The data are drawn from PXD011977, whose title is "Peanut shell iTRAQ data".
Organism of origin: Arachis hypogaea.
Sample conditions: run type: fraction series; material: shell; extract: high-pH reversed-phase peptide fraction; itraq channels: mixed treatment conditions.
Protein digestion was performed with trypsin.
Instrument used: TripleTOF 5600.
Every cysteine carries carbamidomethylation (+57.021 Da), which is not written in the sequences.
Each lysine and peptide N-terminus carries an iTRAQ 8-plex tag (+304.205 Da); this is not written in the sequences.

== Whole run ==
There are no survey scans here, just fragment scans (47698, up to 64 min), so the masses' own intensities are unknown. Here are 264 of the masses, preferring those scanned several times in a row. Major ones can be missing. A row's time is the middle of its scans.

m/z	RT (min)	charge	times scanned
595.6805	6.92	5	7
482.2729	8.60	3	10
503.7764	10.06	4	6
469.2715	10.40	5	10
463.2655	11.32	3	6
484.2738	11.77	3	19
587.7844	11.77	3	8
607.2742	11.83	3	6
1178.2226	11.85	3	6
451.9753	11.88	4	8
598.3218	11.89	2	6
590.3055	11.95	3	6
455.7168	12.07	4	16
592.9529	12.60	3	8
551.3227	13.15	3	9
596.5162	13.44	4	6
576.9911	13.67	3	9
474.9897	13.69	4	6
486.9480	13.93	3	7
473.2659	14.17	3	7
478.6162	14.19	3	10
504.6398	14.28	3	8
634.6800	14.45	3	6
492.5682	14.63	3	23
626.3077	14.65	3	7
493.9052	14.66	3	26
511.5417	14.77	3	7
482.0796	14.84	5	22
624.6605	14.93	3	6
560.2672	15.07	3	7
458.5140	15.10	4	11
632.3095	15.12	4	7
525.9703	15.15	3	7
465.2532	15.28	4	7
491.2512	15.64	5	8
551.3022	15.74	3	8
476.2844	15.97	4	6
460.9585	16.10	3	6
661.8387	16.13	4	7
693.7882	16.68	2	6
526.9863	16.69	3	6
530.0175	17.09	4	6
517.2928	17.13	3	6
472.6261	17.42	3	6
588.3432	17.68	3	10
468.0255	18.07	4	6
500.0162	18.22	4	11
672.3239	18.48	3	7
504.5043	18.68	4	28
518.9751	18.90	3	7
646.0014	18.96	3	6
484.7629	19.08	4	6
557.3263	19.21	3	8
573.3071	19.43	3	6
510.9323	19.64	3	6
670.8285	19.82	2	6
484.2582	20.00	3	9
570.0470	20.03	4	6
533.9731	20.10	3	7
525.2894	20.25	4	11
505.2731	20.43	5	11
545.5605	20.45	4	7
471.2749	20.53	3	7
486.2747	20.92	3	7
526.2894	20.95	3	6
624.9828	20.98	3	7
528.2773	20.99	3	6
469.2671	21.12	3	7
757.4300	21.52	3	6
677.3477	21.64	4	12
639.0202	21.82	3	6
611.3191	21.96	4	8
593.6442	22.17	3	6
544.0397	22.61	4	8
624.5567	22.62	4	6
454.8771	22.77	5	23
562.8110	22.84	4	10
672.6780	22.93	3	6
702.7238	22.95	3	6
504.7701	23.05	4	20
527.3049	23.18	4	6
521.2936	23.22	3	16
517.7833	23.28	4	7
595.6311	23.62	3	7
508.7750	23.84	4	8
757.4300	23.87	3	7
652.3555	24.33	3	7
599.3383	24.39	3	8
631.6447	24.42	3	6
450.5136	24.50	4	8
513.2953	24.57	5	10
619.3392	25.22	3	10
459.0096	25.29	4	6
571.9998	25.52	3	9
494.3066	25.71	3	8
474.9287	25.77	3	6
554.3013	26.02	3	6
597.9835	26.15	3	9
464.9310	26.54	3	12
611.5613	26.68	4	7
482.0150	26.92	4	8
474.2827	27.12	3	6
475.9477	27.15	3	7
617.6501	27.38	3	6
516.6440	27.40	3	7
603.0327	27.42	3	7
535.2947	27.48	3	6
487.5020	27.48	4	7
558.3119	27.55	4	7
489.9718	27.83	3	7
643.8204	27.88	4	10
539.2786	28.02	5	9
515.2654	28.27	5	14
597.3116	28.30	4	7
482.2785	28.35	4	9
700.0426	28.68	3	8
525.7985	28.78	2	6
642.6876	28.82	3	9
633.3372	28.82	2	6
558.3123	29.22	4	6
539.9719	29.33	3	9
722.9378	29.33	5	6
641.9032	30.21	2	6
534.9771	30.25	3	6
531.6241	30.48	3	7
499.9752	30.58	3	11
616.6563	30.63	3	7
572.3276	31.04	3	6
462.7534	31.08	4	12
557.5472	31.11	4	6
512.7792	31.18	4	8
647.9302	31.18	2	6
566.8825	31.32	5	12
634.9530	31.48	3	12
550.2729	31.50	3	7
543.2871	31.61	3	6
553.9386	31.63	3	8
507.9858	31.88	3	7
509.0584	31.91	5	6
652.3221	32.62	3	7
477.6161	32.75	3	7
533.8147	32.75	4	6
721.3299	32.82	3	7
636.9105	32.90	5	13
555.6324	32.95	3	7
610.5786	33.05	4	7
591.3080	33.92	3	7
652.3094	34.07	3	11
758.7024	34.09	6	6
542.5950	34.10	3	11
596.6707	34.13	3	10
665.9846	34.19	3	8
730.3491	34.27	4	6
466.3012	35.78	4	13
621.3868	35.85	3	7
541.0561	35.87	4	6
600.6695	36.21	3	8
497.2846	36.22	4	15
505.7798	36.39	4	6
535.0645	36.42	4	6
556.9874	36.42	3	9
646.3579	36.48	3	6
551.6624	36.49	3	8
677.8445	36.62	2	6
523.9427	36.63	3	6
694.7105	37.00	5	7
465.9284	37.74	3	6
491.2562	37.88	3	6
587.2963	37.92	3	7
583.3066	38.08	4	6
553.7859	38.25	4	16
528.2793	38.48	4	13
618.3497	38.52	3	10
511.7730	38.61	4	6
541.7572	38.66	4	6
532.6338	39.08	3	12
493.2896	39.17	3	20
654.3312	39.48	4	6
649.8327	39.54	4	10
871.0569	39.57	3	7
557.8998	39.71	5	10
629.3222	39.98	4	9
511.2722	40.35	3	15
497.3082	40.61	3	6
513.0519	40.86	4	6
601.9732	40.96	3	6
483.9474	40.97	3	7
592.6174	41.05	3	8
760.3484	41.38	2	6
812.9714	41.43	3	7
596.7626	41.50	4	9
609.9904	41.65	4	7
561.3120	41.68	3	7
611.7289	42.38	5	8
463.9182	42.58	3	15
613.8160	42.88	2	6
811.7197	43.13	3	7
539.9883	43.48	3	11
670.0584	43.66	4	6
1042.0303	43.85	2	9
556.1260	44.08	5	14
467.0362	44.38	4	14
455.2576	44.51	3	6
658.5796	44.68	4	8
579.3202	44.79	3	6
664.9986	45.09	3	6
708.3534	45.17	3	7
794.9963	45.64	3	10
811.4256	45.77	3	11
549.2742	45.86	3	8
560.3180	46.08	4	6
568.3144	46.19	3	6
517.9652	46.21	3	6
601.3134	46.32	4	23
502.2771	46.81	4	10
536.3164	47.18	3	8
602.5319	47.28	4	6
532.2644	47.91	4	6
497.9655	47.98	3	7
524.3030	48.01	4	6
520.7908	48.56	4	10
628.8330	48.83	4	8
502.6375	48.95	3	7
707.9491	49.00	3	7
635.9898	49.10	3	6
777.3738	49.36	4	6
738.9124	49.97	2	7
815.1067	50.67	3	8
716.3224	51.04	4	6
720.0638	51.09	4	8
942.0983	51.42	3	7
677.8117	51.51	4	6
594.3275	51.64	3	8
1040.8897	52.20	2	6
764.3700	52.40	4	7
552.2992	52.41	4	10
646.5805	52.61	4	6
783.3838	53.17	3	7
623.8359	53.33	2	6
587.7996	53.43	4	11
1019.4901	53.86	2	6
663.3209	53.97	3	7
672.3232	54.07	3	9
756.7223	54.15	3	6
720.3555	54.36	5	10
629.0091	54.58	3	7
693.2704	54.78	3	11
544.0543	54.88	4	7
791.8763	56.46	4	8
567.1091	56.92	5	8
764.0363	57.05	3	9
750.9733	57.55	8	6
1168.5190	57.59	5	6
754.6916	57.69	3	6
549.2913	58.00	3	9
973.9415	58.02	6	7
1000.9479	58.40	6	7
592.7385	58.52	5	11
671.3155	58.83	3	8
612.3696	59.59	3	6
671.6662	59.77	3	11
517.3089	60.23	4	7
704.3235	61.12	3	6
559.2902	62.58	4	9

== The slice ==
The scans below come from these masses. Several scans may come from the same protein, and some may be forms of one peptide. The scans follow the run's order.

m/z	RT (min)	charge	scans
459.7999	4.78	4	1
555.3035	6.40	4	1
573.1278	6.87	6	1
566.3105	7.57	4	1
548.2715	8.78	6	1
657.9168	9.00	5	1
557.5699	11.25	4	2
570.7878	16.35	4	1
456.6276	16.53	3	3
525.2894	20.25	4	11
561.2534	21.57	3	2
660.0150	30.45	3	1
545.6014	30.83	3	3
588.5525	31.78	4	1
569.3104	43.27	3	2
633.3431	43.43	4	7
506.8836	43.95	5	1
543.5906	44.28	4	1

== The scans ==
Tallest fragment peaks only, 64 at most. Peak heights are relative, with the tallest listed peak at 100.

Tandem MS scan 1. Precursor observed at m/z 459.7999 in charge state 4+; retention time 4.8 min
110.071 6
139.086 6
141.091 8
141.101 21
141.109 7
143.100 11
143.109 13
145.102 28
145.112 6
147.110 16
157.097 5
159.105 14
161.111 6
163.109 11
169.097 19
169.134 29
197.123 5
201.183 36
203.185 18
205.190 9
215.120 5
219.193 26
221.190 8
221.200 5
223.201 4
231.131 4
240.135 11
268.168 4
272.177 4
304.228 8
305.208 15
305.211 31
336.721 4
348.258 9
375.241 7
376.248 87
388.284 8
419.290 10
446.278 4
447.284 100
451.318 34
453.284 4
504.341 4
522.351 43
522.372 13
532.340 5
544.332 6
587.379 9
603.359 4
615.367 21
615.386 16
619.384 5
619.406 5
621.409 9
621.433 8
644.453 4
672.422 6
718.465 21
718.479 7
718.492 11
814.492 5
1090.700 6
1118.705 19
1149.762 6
Rank 1: AAPAAKPVAK (prob. 99%)
From: H15 domain-containing protein (Ahy_A02g008888, A0A445EFE6)
Assignments:
451.318 → y1
522.351 → y2
621.433 → y3
718.479 → y4
376.248 → b1
447.284 → b2
544.332 → b3
615.386 → b4
1118.705 → b6
504.341 → y2-18
348.258 → a1
419.290 → a2
587.379 → a4
1090.700 → a6
240.135 → int(APA)
268.168 → int(PVA)
672.422 → int(PAAK)
305.211 → whole tag

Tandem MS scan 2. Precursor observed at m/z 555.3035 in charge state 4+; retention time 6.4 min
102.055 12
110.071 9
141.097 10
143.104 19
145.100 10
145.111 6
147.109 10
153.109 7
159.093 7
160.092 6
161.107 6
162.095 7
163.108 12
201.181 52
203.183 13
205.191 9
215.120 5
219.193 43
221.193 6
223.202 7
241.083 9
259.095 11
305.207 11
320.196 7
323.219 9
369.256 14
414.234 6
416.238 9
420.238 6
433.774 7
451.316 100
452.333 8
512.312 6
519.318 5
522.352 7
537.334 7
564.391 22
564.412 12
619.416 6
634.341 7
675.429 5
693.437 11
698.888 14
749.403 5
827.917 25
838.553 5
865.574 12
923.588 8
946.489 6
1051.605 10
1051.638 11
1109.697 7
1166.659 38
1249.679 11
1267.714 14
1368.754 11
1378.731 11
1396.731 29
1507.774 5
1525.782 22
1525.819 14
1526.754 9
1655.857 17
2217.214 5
Rank 1: KEGQDTEEELK (prob. 99%)
From: Uncharacterized protein (Ahy_A01g002857, A0A445ERM4)
Assignments:
451.316 → y1
564.412 → y2
693.437 → y3
369.256 → b1^2
433.774 → b2^2
923.588 → b3
1051.638 → b4
1166.659 → b5
1267.714 → b6
634.341 → b6^2
1396.731 → b7
698.888 → b7^2
1525.782 → b8
827.917 → b9^2
675.429 → y3-18
1249.679 → b6-18
1378.731 → b7-18
1507.774 → b8-18
838.553 → a2
1368.754 → a7
241.083 → int(EE-18)
259.095 → int(EE)
102.055 → Imm-E
305.207 → whole tag

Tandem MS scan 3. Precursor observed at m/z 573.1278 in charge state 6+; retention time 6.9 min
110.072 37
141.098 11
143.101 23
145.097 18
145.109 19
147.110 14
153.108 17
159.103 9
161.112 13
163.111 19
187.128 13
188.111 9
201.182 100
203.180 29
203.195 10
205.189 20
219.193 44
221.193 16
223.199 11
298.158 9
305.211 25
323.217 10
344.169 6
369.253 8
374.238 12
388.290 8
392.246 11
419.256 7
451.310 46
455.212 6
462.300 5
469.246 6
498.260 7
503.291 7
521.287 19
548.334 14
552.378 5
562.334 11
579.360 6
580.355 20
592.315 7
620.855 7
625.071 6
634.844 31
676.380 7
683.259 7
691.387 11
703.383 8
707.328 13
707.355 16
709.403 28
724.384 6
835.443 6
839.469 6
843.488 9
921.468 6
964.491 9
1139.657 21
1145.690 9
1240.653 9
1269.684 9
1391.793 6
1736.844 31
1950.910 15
Rank 1: SEADKEHSEDVDKNEVEEK (prob. 99%)
From: RanBD1 domain-containing protein (Ahy_A07g037366, A0A445CIJ3)
Assignments:
451.310 → y1
580.355 → y2
709.403 → y3
469.246 → y5^2
392.246 → b1
521.287 → b2
592.315 → b3
707.355 → b4
1139.657 → b5
634.844 → b6^2
703.383 → b7^2
498.260 → b8^3
1736.844 → b10
1950.910 → b12
562.334 → y2-18
691.387 → y3-18
503.291 → b2-18
1240.653 → b14-17^2
676.380 → int(KNE)
110.072 → Imm-H
305.211 → whole tag

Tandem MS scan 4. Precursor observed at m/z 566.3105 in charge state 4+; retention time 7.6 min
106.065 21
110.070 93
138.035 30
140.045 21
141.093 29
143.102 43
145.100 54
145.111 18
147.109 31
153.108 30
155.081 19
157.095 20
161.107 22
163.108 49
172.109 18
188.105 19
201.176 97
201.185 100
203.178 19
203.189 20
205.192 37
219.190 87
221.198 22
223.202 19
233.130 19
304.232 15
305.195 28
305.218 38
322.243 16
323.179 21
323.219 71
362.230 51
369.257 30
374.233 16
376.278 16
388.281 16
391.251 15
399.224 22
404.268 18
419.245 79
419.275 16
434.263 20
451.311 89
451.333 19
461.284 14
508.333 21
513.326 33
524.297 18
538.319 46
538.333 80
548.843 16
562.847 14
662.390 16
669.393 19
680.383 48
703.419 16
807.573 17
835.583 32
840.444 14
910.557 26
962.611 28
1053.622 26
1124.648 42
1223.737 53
Rank 1: KVGCAVVTCNGGK (prob. 80%); something unlisted (prob. 20%)
From: SCP domain-containing protein (Ahy_B01g055103, A0A445AV93), if the peptide is right
Assignments:
451.311 → y1
508.333 → y2
369.257 → b1^2
1053.622 → b4
1124.648 → b5
562.847 → b5^2
1223.737 → b6
662.390 → y4-17
703.419 → b8-18^2
840.444 → b10-18^2

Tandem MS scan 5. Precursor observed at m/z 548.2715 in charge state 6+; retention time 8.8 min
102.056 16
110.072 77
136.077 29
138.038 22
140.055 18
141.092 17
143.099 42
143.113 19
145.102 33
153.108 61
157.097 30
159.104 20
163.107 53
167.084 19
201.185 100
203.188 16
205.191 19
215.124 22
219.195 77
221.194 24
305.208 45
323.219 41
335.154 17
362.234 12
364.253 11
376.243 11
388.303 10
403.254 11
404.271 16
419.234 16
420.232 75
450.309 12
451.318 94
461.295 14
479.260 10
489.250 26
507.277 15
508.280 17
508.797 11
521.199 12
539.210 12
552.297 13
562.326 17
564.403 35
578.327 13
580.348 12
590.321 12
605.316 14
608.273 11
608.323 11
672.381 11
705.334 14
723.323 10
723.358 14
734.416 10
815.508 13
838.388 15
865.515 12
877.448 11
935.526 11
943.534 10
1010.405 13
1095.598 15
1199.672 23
Rank 1: DSTDNGDEKVESAEPSAEGGHLK (prob. 90%)
From: RanBD1 domain-containing protein (Ahy_A07g037366, A0A445CIJ3)
Assignments:
451.318 → y1
564.403 → y2
815.508 → y5
1199.672 → y9
420.232 → b1
507.277 → b2
608.323 → b3
723.358 → b4
590.321 → b3-18
705.334 → b4-18
102.056 → Imm-E
110.072 → Imm-H

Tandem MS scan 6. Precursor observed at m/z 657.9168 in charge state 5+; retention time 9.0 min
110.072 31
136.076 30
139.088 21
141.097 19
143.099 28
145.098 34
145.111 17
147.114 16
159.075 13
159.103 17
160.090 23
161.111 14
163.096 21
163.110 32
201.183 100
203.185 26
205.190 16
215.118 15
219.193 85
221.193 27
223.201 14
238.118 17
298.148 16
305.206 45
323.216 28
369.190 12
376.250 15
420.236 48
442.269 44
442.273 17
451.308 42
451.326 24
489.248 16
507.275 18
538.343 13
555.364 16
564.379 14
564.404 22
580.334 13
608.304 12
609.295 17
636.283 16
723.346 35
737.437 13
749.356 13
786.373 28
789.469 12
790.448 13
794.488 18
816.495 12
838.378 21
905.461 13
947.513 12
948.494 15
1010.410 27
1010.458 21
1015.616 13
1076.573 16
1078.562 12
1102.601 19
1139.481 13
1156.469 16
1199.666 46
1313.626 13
Relative to scan 5, this peptide measures about 0.96 Da heavier. Shared peaks include scan 5's b1, b2, b4, y1, y2 and y9.
Rank 1: DSTDN[Deamidated]GDEKVESAEPSAEGGHLK (prob. 98%)
From: RanBD1 domain-containing protein (Ahy_A07g037366, A0A445CIJ3)
Assignments:
451.326 → y1
564.404 → y2
1015.616 → y7
1102.601 → y8
1199.666 → y9
420.236 → b1
507.275 → b2
608.304 → b3
723.346 → b4
838.378 → b5
1010.410 → b7
1139.481 → b8
786.373 → b9^2
489.248 → b2-18
580.334 → a3
110.072 → Imm-H

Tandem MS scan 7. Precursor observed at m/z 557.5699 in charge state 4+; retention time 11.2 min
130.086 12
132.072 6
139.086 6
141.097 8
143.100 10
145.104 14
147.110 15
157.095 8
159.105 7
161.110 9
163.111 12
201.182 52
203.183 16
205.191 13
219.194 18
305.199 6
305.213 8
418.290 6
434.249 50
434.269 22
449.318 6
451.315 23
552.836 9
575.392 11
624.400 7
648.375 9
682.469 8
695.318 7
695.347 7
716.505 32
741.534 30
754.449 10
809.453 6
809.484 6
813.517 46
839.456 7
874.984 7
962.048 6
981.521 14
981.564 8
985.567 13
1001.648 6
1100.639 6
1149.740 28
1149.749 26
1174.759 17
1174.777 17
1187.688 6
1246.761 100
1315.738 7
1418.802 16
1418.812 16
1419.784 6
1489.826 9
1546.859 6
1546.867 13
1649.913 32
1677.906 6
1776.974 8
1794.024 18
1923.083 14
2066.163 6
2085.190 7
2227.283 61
Rank 1: not identified

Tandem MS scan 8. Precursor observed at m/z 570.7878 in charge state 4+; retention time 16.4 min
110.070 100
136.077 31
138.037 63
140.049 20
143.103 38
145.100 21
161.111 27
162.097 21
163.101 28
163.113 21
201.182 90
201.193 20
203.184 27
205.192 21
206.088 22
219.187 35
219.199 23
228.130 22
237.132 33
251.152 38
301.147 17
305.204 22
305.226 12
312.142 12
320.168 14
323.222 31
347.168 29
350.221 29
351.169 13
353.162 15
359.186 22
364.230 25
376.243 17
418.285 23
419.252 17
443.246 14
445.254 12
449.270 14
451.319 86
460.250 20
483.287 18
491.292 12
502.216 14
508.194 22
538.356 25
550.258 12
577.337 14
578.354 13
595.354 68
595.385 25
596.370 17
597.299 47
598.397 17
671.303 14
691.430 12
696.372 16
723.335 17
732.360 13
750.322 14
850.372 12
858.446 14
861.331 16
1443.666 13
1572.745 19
Rank 1: unknown

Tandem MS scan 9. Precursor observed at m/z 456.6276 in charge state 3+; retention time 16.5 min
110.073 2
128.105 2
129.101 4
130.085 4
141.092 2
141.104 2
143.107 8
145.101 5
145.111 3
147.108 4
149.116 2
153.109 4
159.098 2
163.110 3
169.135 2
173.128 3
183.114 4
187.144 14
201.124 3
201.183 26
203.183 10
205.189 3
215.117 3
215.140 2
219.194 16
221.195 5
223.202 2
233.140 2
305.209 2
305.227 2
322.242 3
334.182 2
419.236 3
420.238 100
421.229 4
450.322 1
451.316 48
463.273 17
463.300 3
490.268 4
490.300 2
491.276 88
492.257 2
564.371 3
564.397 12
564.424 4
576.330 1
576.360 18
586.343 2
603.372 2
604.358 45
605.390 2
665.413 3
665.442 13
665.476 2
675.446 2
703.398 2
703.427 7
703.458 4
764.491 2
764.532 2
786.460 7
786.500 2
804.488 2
Rank 1: DAIVTLK (prob. 99%)
From: H15 domain-containing protein (Ahy_A02g008888, A0A445EFE6)
Assignments:
451.316 → y1
564.397 → y2
665.442 → y3
420.238 → b1
491.276 → b2
604.358 → b3
703.427 → b4
586.343 → b3-18
786.460 → b5-18
576.360 → a3
173.128 → int(VT-28)
183.114 → int(VT-18)
187.144 → int(TL-28)
201.124 → int(VT)
215.140 → int(TL)
305.209 → whole tag

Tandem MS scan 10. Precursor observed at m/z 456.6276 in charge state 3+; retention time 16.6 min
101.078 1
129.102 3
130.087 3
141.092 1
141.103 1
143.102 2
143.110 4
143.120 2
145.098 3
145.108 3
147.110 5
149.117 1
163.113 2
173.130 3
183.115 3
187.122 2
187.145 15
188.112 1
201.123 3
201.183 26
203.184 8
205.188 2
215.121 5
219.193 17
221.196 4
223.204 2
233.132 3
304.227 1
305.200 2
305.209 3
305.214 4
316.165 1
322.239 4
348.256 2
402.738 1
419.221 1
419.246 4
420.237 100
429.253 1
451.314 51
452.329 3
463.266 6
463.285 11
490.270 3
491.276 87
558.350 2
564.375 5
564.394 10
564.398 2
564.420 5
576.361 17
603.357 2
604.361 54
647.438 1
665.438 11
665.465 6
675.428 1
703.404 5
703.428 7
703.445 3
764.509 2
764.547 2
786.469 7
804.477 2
The same precursor as scan 9 and at about the same time. Shared peaks include scan 9's b1, b2, b3, b4, y1, y2 and y3.
Rank 1: DAIVTLK (prob. 99%)
From: H15 domain-containing protein (Ahy_A02g008888, A0A445EFE6)
Assignments:
451.314 → y1
564.398 → y2
665.438 → y3
764.509 → y4
420.237 → b1
491.276 → b2
604.361 → b3
703.428 → b4
804.477 → b5
647.438 → y3-18
786.469 → b5-18
463.285 → a2
576.361 → a3
675.428 → a4
173.130 → int(VT-28)
183.115 → int(VT-18)
201.123 → int(VT)
305.209 → whole tag

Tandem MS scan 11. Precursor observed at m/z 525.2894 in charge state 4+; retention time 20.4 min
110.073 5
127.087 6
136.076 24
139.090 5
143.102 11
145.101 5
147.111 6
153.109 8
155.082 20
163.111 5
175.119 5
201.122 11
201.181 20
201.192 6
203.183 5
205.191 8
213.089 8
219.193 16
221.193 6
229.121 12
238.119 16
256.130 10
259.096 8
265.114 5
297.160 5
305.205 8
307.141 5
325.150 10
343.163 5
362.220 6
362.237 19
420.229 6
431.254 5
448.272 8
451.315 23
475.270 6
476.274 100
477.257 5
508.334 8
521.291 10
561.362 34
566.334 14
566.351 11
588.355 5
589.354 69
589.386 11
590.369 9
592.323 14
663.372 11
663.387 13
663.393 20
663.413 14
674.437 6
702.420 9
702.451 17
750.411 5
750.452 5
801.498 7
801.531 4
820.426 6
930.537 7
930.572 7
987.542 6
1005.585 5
Rank 1: GNLIVEYPGTSPDK (prob. 99%)
From: Acetylornithine deacetylase (Ahy_B05g079769, A0A444ZAW8)
Assignments:
451.315 → y1
566.351 → y2
663.393 → y3
750.411 → y4
1005.585 → y7
362.237 → b1
476.274 → b2
589.354 → b3
702.451 → b4
801.498 → b5
930.572 → b6
987.542 → y7-18
448.272 → a2
561.362 → a3
674.437 → a4
127.087 → int(PG-28)
155.082 → int(PG)
201.122 → int(VE-28)
213.089 → int(PD)
229.121 → int(VE)
238.119 → int(PGT-18)
256.130 → int(PGT)
343.163 → int(PGTS)
136.076 → Imm-Y

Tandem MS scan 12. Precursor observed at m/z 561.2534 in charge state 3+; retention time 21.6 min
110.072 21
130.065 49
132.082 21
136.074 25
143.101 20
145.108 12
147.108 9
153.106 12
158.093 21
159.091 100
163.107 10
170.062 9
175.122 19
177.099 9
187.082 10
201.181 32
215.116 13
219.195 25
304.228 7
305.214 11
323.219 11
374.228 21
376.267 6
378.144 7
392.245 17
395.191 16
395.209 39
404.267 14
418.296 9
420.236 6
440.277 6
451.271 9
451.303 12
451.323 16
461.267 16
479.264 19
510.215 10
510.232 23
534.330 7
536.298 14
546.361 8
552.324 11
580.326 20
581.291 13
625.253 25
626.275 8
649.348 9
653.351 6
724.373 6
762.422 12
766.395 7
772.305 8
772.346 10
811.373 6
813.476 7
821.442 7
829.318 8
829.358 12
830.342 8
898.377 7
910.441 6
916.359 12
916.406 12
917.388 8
Rank 1: SSTWSGFDDYGR (prob. 99%)
From: FYVE-type domain-containing protein (Ahy_A06g026209, A0A445CJR8)
Assignments:
175.122 → y1
395.209 → y3
510.232 → y4
625.253 → y5
772.346 → y6
829.358 → y7
916.359 → y8
392.245 → b1
479.264 → b2
580.326 → b3
766.395 → b4
910.441 → b6
158.093 → y1-17
215.116 → y2-17
378.144 → y6-17^2
898.377 → y8-18
461.267 → b2-18
451.271 → a2
552.324 → a3
136.074 → Imm-Y
159.091 → Imm-W
305.214 → whole tag

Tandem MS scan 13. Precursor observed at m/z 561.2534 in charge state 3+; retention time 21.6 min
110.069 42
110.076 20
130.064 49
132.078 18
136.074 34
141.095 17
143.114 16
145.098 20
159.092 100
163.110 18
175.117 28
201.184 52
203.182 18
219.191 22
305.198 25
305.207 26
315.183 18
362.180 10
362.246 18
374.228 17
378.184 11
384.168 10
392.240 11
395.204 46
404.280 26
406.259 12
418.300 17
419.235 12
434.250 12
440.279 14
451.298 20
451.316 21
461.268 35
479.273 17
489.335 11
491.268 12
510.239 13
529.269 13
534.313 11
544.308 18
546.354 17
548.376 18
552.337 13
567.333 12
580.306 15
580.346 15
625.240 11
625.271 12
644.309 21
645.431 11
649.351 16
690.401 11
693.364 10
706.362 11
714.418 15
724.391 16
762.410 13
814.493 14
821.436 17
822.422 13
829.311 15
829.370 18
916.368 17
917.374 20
The same precursor as scan 12 and at about the same time. Shared peaks include scan 12's b1, b2, y1, y3, y4, y7 and y8.
Rank 1: SSTWSGFDDYGR (prob. 99%)
From: FYVE-type domain-containing protein (Ahy_A06g026209, A0A445CJR8)
Assignments:
175.117 → y1
395.204 → y3
510.239 → y4
625.271 → y5
829.370 → y7
916.368 → y8
392.240 → b1
479.273 → b2
580.306 → b3
378.184 → y3-17
461.268 → b2-18
451.298 → a2
552.337 → a3
136.074 → Imm-Y
159.092 → Imm-W
305.207 → whole tag
917.374 → y8 isotope

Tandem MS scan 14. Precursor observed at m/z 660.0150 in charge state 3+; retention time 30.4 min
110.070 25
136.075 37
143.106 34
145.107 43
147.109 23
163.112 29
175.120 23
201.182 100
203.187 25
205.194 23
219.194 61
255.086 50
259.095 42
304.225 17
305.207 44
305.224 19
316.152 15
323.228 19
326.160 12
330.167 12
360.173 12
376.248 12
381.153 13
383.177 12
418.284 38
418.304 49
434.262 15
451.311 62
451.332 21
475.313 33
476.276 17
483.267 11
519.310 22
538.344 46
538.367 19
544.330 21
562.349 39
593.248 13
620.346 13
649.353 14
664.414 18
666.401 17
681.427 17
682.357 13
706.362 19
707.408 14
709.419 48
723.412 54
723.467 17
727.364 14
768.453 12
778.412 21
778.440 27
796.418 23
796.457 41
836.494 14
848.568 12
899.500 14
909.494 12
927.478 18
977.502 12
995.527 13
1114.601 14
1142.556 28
Rank 1: LGSFSMSQLGQSK (prob. 99%)
From: magnesium chelatase (Ahy_B02g060283, A0A445AIA6)
Assignments:
451.311 → y1
538.344 → y2
666.401 → y3
723.412 → y4
836.494 → y5
418.304 → b1
475.313 → b2
562.349 → b3
709.419 → b4
796.457 → b5
927.478 → b6
1142.556 → b8
649.353 → y3-17
544.330 → b3-18
778.440 → b5-18
909.494 → b6-18
768.453 → a5
305.207 → whole tag

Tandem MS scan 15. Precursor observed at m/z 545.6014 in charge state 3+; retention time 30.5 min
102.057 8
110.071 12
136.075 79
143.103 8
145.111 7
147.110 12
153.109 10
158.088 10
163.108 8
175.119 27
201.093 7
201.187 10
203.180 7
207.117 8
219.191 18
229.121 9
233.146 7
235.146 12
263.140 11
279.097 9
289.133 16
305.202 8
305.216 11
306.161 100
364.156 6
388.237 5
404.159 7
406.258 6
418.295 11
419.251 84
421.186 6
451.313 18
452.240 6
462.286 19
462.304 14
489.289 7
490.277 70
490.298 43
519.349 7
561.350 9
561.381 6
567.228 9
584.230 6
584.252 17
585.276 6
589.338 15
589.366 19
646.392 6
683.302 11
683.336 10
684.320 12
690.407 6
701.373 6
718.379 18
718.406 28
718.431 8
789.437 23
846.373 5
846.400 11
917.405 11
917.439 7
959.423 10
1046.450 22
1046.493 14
Rank 1: NAVEAYVYDMR (prob. 99%)
From: Uncharacterized protein (Ahy_A07g037359, A0A445CIH8)
Assignments:
175.119 → y1
306.161 → y2
421.186 → y3
584.252 → y4
683.302 → y5
846.373 → y6
917.405 → y7
1046.450 → y8
419.251 → b1
490.298 → b2
589.366 → b3
718.406 → b4
789.437 → b5
158.088 → y1-17
289.133 → y2-17
404.159 → y3-17
567.228 → y4-17
701.373 → b4-17
462.304 → a2
561.381 → a3
690.407 → a4
229.121 → int(VE)
235.146 → int(YV-28)
263.140 → int(YV)
279.097 → int(YD)
102.057 → Imm-E
136.075 → Imm-Y
305.216 → whole tag

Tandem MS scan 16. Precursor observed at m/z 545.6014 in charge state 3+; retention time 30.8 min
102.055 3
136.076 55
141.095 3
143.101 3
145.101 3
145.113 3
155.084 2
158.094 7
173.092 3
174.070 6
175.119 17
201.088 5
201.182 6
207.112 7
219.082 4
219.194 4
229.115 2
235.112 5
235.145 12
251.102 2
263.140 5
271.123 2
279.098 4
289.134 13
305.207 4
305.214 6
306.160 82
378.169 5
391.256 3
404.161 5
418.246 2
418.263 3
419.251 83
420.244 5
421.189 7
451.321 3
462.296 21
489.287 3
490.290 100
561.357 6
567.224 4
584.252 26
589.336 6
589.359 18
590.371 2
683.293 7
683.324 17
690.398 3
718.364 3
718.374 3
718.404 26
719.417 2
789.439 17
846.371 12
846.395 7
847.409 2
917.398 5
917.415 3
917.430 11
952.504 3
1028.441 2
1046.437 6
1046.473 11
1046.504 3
The same precursor as scan 15 and at about the same time. The peaks in common include that scan's b5, y1, y2, y3, y4, y6, y7 and y8.
Rank 1: NAVEAYVYDMR (prob. 99%)
From: Uncharacterized protein (Ahy_A07g037359, A0A445CIH8)
Assignments:
175.119 → y1
306.160 → y2
421.189 → y3
584.252 → y4
683.324 → y5
846.371 → y6
917.415 → y7
1046.473 → y8
419.251 → b1
490.290 → b2
589.359 → b3
718.404 → b4
789.439 → b5
952.504 → b6
158.094 → y1-17
289.134 → y2-17
404.161 → y3-17
567.224 → y4-17
1028.441 → y8-18
391.256 → a1
462.296 → a2
561.357 → a3
690.398 → a4
173.092 → int(EA-28)
201.088 → int(EA)
207.112 → int(AY-28)
229.115 → int(VE)
235.112 → int(AY)
235.145 → int(YV-28)
251.102 → int(YD-28)
263.140 → int(YV)
279.098 → int(YD)
378.169 → int(VYD)
102.055 → Imm-E
136.076 → Imm-Y
305.214 → whole tag
590.371 → b3 isotope
719.417 → b4 isotope

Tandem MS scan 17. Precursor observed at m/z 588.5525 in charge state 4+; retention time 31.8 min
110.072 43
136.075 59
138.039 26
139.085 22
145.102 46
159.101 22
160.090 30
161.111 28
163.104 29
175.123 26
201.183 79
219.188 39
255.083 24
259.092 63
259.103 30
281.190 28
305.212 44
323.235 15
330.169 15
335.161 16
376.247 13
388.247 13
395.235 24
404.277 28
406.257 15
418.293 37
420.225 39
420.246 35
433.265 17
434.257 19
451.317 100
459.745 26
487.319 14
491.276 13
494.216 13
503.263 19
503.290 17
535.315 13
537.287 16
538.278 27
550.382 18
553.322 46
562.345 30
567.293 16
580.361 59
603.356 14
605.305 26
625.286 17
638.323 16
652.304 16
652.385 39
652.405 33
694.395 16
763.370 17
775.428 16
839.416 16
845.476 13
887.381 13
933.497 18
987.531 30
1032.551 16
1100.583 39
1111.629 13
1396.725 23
Rank 1: TFVHESIYDEFVEK (prob. 99%)
From: aldehyde dehydrogenase (NAD(+)) (Ahy_A05g022516, A0A445D0R5)
Assignments:
451.317 → y1
580.361 → y2
567.293 → y11^3
406.257 → b1
553.322 → b2
652.405 → b3
395.235 → b4^2
459.745 → b5^2
503.263 → b6^2
1396.725 → b9
763.370 → b10^2
562.345 → y2-18
535.315 → b2-18
987.531 → b6-18
1100.583 → b7-18
330.169 → int(ESI)
110.072 → Imm-H
136.075 → Imm-Y
305.212 → whole tag

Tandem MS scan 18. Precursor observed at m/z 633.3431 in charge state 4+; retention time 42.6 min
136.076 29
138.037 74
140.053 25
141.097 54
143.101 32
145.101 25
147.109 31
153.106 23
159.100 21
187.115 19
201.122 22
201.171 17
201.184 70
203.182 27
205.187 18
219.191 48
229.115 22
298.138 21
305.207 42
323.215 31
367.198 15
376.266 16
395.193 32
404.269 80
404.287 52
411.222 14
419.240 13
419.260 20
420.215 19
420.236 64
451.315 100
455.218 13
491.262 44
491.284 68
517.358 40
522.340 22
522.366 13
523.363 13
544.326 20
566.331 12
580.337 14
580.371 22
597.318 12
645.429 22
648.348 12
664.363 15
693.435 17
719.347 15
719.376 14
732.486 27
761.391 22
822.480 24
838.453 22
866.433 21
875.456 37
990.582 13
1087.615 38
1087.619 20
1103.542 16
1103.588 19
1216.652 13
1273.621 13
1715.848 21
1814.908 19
Rank 1: VLQN[Deamidated]DIDLLNPPAELEK (prob. 95%)
From: 40S ribosomal protein S27 (Ahy_A08g039444, A0A445BWT3)
Assignments:
451.315 → y1
580.371 → y2
693.435 → y3
822.480 → y4
990.582 → y6
1087.619 → y7
544.326 → y7^2
404.287 → b1
517.358 → b2
645.429 → b3
875.456 → b5
1103.588 → b7
1216.652 → b8
298.138 → int(PAE)
395.193 → int(PPAE)
411.222 → int(PAEL)
305.207 → whole tag

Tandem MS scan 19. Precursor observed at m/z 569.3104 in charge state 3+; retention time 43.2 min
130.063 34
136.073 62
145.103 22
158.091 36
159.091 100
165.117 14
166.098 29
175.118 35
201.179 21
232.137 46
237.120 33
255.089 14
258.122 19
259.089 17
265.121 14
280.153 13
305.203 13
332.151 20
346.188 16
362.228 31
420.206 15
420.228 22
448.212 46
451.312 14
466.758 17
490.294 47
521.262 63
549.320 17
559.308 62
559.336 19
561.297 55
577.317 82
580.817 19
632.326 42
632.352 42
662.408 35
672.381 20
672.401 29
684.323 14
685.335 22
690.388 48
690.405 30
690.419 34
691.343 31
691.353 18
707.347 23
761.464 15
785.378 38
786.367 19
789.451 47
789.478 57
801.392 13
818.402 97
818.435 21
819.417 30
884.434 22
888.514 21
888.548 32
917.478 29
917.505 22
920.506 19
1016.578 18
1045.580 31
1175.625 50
Rank 1: GQSLVVWAISEGR (prob. 99%)
From: glutamate synthase (NADH) (Ahy_A07g034061, A0A445CAS1)
Assignments:
175.118 → y1
232.137 → y2
448.212 → y4
561.297 → y5
632.326 → y6
818.402 → y7
917.478 → y8
1016.578 → y9
362.228 → b1
490.294 → b2
577.317 → b3
690.405 → b4
789.478 → b5
888.548 → b6
158.091 → y1-17
801.392 → y7-17
559.308 → b3-18
672.401 → b4-18
549.320 → a3
662.408 → a4
258.122 → int(WA)
159.091 → Imm-W
819.417 → y7 isotope

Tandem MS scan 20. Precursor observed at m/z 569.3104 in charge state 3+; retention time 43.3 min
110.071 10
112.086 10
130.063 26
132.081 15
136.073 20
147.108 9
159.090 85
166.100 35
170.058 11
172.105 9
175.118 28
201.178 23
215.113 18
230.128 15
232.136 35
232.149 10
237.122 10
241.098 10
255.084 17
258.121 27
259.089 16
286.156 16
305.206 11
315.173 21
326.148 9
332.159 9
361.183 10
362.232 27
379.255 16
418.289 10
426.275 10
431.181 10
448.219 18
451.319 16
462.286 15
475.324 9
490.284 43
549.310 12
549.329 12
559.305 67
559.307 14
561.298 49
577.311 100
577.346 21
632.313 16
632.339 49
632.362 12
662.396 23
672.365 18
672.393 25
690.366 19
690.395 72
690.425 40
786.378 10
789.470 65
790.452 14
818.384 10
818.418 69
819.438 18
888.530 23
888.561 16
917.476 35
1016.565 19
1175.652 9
The same precursor as scan 19 and at about the same time. Recurring here: scan 19's y1, y2, y4, y5, y6, y7, y8 and y9.
Rank 1: GQSLVVWAISEGR (prob. 99%)
From: glutamate synthase (NADH) (Ahy_A07g034061, A0A445CAS1)
Assignments:
175.118 → y1
232.136 → y2
361.183 → y3
448.219 → y4
561.298 → y5
632.339 → y6
818.418 → y7
917.476 → y8
1016.565 → y9
362.232 → b1
490.284 → b2
577.311 → b3
690.395 → b4
789.470 → b5
888.561 → b6
215.113 → y2-17
431.181 → y4-17
559.307 → b3-18
672.393 → b4-18
462.286 → a2
549.329 → a3
230.128 → int(WA-28)
258.121 → int(WA)
286.156 → int(VW)
112.086 → Imm-R-17
159.090 → Imm-W
305.206 → whole tag

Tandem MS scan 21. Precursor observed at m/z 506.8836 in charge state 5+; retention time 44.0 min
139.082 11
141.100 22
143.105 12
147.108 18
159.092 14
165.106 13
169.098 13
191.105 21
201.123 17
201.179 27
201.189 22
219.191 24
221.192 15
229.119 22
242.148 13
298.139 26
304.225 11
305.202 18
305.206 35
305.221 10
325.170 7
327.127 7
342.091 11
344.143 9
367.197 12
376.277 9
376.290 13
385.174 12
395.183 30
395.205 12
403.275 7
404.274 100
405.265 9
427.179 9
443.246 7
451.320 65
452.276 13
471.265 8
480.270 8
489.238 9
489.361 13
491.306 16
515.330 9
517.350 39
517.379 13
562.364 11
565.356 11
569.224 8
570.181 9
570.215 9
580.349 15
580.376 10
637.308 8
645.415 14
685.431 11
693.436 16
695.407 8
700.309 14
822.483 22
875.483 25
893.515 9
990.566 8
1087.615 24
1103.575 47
The same neutral mass as scan 18, at another charge. Recurring here: scan 18's b2, b3, b7, y1, y3, y4, y6 and y7.
Rank 1: VLQN[Deamidated]DIDLLNPPAELEK (prob. 90%)
From: 40S ribosomal protein S27 (Ahy_A08g039444, A0A445BWT3)
Assignments:
451.320 → y1
580.349 → y2
693.436 → y3
822.483 → y4
893.515 → y5
990.566 → y6
1087.615 → y7
404.274 → b1
517.350 → b2
645.415 → b3
875.483 → b5
1103.575 → b7
376.290 → a1
489.361 → a2
298.139 → int(PAE)
344.143 → int(N[Deamidated]DI)
395.183 → int(PPAE)
637.308 → int(PPAELE)
305.206 → whole tag

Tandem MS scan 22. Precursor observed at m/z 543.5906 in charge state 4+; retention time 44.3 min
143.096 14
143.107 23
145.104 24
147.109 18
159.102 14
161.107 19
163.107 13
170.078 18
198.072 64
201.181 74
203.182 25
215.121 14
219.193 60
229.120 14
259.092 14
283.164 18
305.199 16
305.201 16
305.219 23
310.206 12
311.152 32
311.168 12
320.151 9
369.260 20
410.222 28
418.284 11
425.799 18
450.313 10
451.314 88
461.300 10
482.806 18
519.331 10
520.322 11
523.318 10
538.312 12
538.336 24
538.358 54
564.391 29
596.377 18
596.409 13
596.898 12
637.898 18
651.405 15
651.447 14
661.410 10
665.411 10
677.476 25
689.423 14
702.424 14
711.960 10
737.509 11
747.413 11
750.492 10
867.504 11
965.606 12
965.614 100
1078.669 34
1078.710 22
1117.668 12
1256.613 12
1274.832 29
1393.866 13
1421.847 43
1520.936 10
Rank 1: KLDLLTEVLSK (prob. 99%)
From: TFIIS N-terminal domain-containing protein (Ahy_B05g077086, A0A444Z4C8)
Assignments:
451.314 → y1
538.358 → y2
651.447 → y3
750.492 → y4
661.410 → y9^2
737.509 → b1
369.260 → b1^2
425.799 → b2^2
965.614 → b3
1078.710 → b4
596.409 → b5^2
1421.847 → b7
1520.936 → b8
520.322 → y2-18
538.336 → y7-18^2
1274.832 → b6-18
637.898 → b6-18^2
702.424 → b7-18^2
1393.866 → a7

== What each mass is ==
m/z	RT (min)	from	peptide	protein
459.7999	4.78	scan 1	AAPAAKPVAK	H15 domain-containing protein (A0A445EFE6)
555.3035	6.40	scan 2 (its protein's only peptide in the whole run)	KEGQDTEEELK	Uncharacterized protein (A0A445ERM4) (rests on one peptide)
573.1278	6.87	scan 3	SEADKEHSEDVDKNEVEEK	RanBD1 domain-containing protein (A0A445CIJ3)
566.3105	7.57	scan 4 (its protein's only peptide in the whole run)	KVGCAVVTCNGGK (uncertain)	SCP domain-containing protein (A0A445AV93), if the peptide is right (rests on one peptide)
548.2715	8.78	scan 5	DSTDNGDEKVESAEPSAEGGHLK	RanBD1 domain-containing protein (A0A445CIJ3)
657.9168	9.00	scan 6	DSTDN[Deamidated]GDEKVESAEPSAEGGHLK	RanBD1 domain-containing protein (A0A445CIJ3)
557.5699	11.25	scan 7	unassigned	-
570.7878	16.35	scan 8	unassigned	-
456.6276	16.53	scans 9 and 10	DAIVTLK	H15 domain-containing protein (A0A445EFE6)
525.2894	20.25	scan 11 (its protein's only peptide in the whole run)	GNLIVEYPGTSPDK	Acetylornithine deacetylase (A0A444ZAW8) (rests on one peptide)
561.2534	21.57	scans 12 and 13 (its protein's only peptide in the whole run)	SSTWSGFDDYGR	FYVE-type domain-containing protein (A0A445CJR8) (rests on one peptide)
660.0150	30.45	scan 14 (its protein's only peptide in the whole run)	LGSFSMSQLGQSK	magnesium chelatase (A0A445AIA6) (rests on one peptide)
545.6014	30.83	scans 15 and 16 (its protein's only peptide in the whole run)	NAVEAYVYDMR	Uncharacterized protein (A0A445CIH8) (rests on one peptide)
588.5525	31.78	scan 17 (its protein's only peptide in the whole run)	TFVHESIYDEFVEK	aldehyde dehydrogenase (NAD(+)) (A0A445D0R5) (rests on one peptide)
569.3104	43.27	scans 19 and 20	GQSLVVWAISEGR	glutamate synthase (NADH) (A0A445CAS1)
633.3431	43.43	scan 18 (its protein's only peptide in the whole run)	VLQN[Deamidated]DIDLLNPPAELEK	40S ribosomal protein S27 (A0A445BWT3) (rests on one peptide)
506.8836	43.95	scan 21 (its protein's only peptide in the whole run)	VLQN[Deamidated]DIDLLNPPAELEK	40S ribosomal protein S27 (A0A445BWT3) (rests on one peptide)
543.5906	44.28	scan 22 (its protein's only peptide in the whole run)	KLDLLTEVLSK	TFIIS N-terminal domain-containing protein (A0A444Z4C8) (rests on one peptide)

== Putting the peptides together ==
- Scans 1, 9 and 10: 2 peptides of H15 domain-containing protein (Ahy_A02g008888, A0A445EFE6). These scans cover residues 77-83 and 250-259 of its 299 residues.
- Scans 3, 5 and 6: 2 peptides of RanBD1 domain-containing protein (Ahy_A07g037366, A0A445CIJ3). These scans cover residues 163-181 and 202-224 of its 447 residues.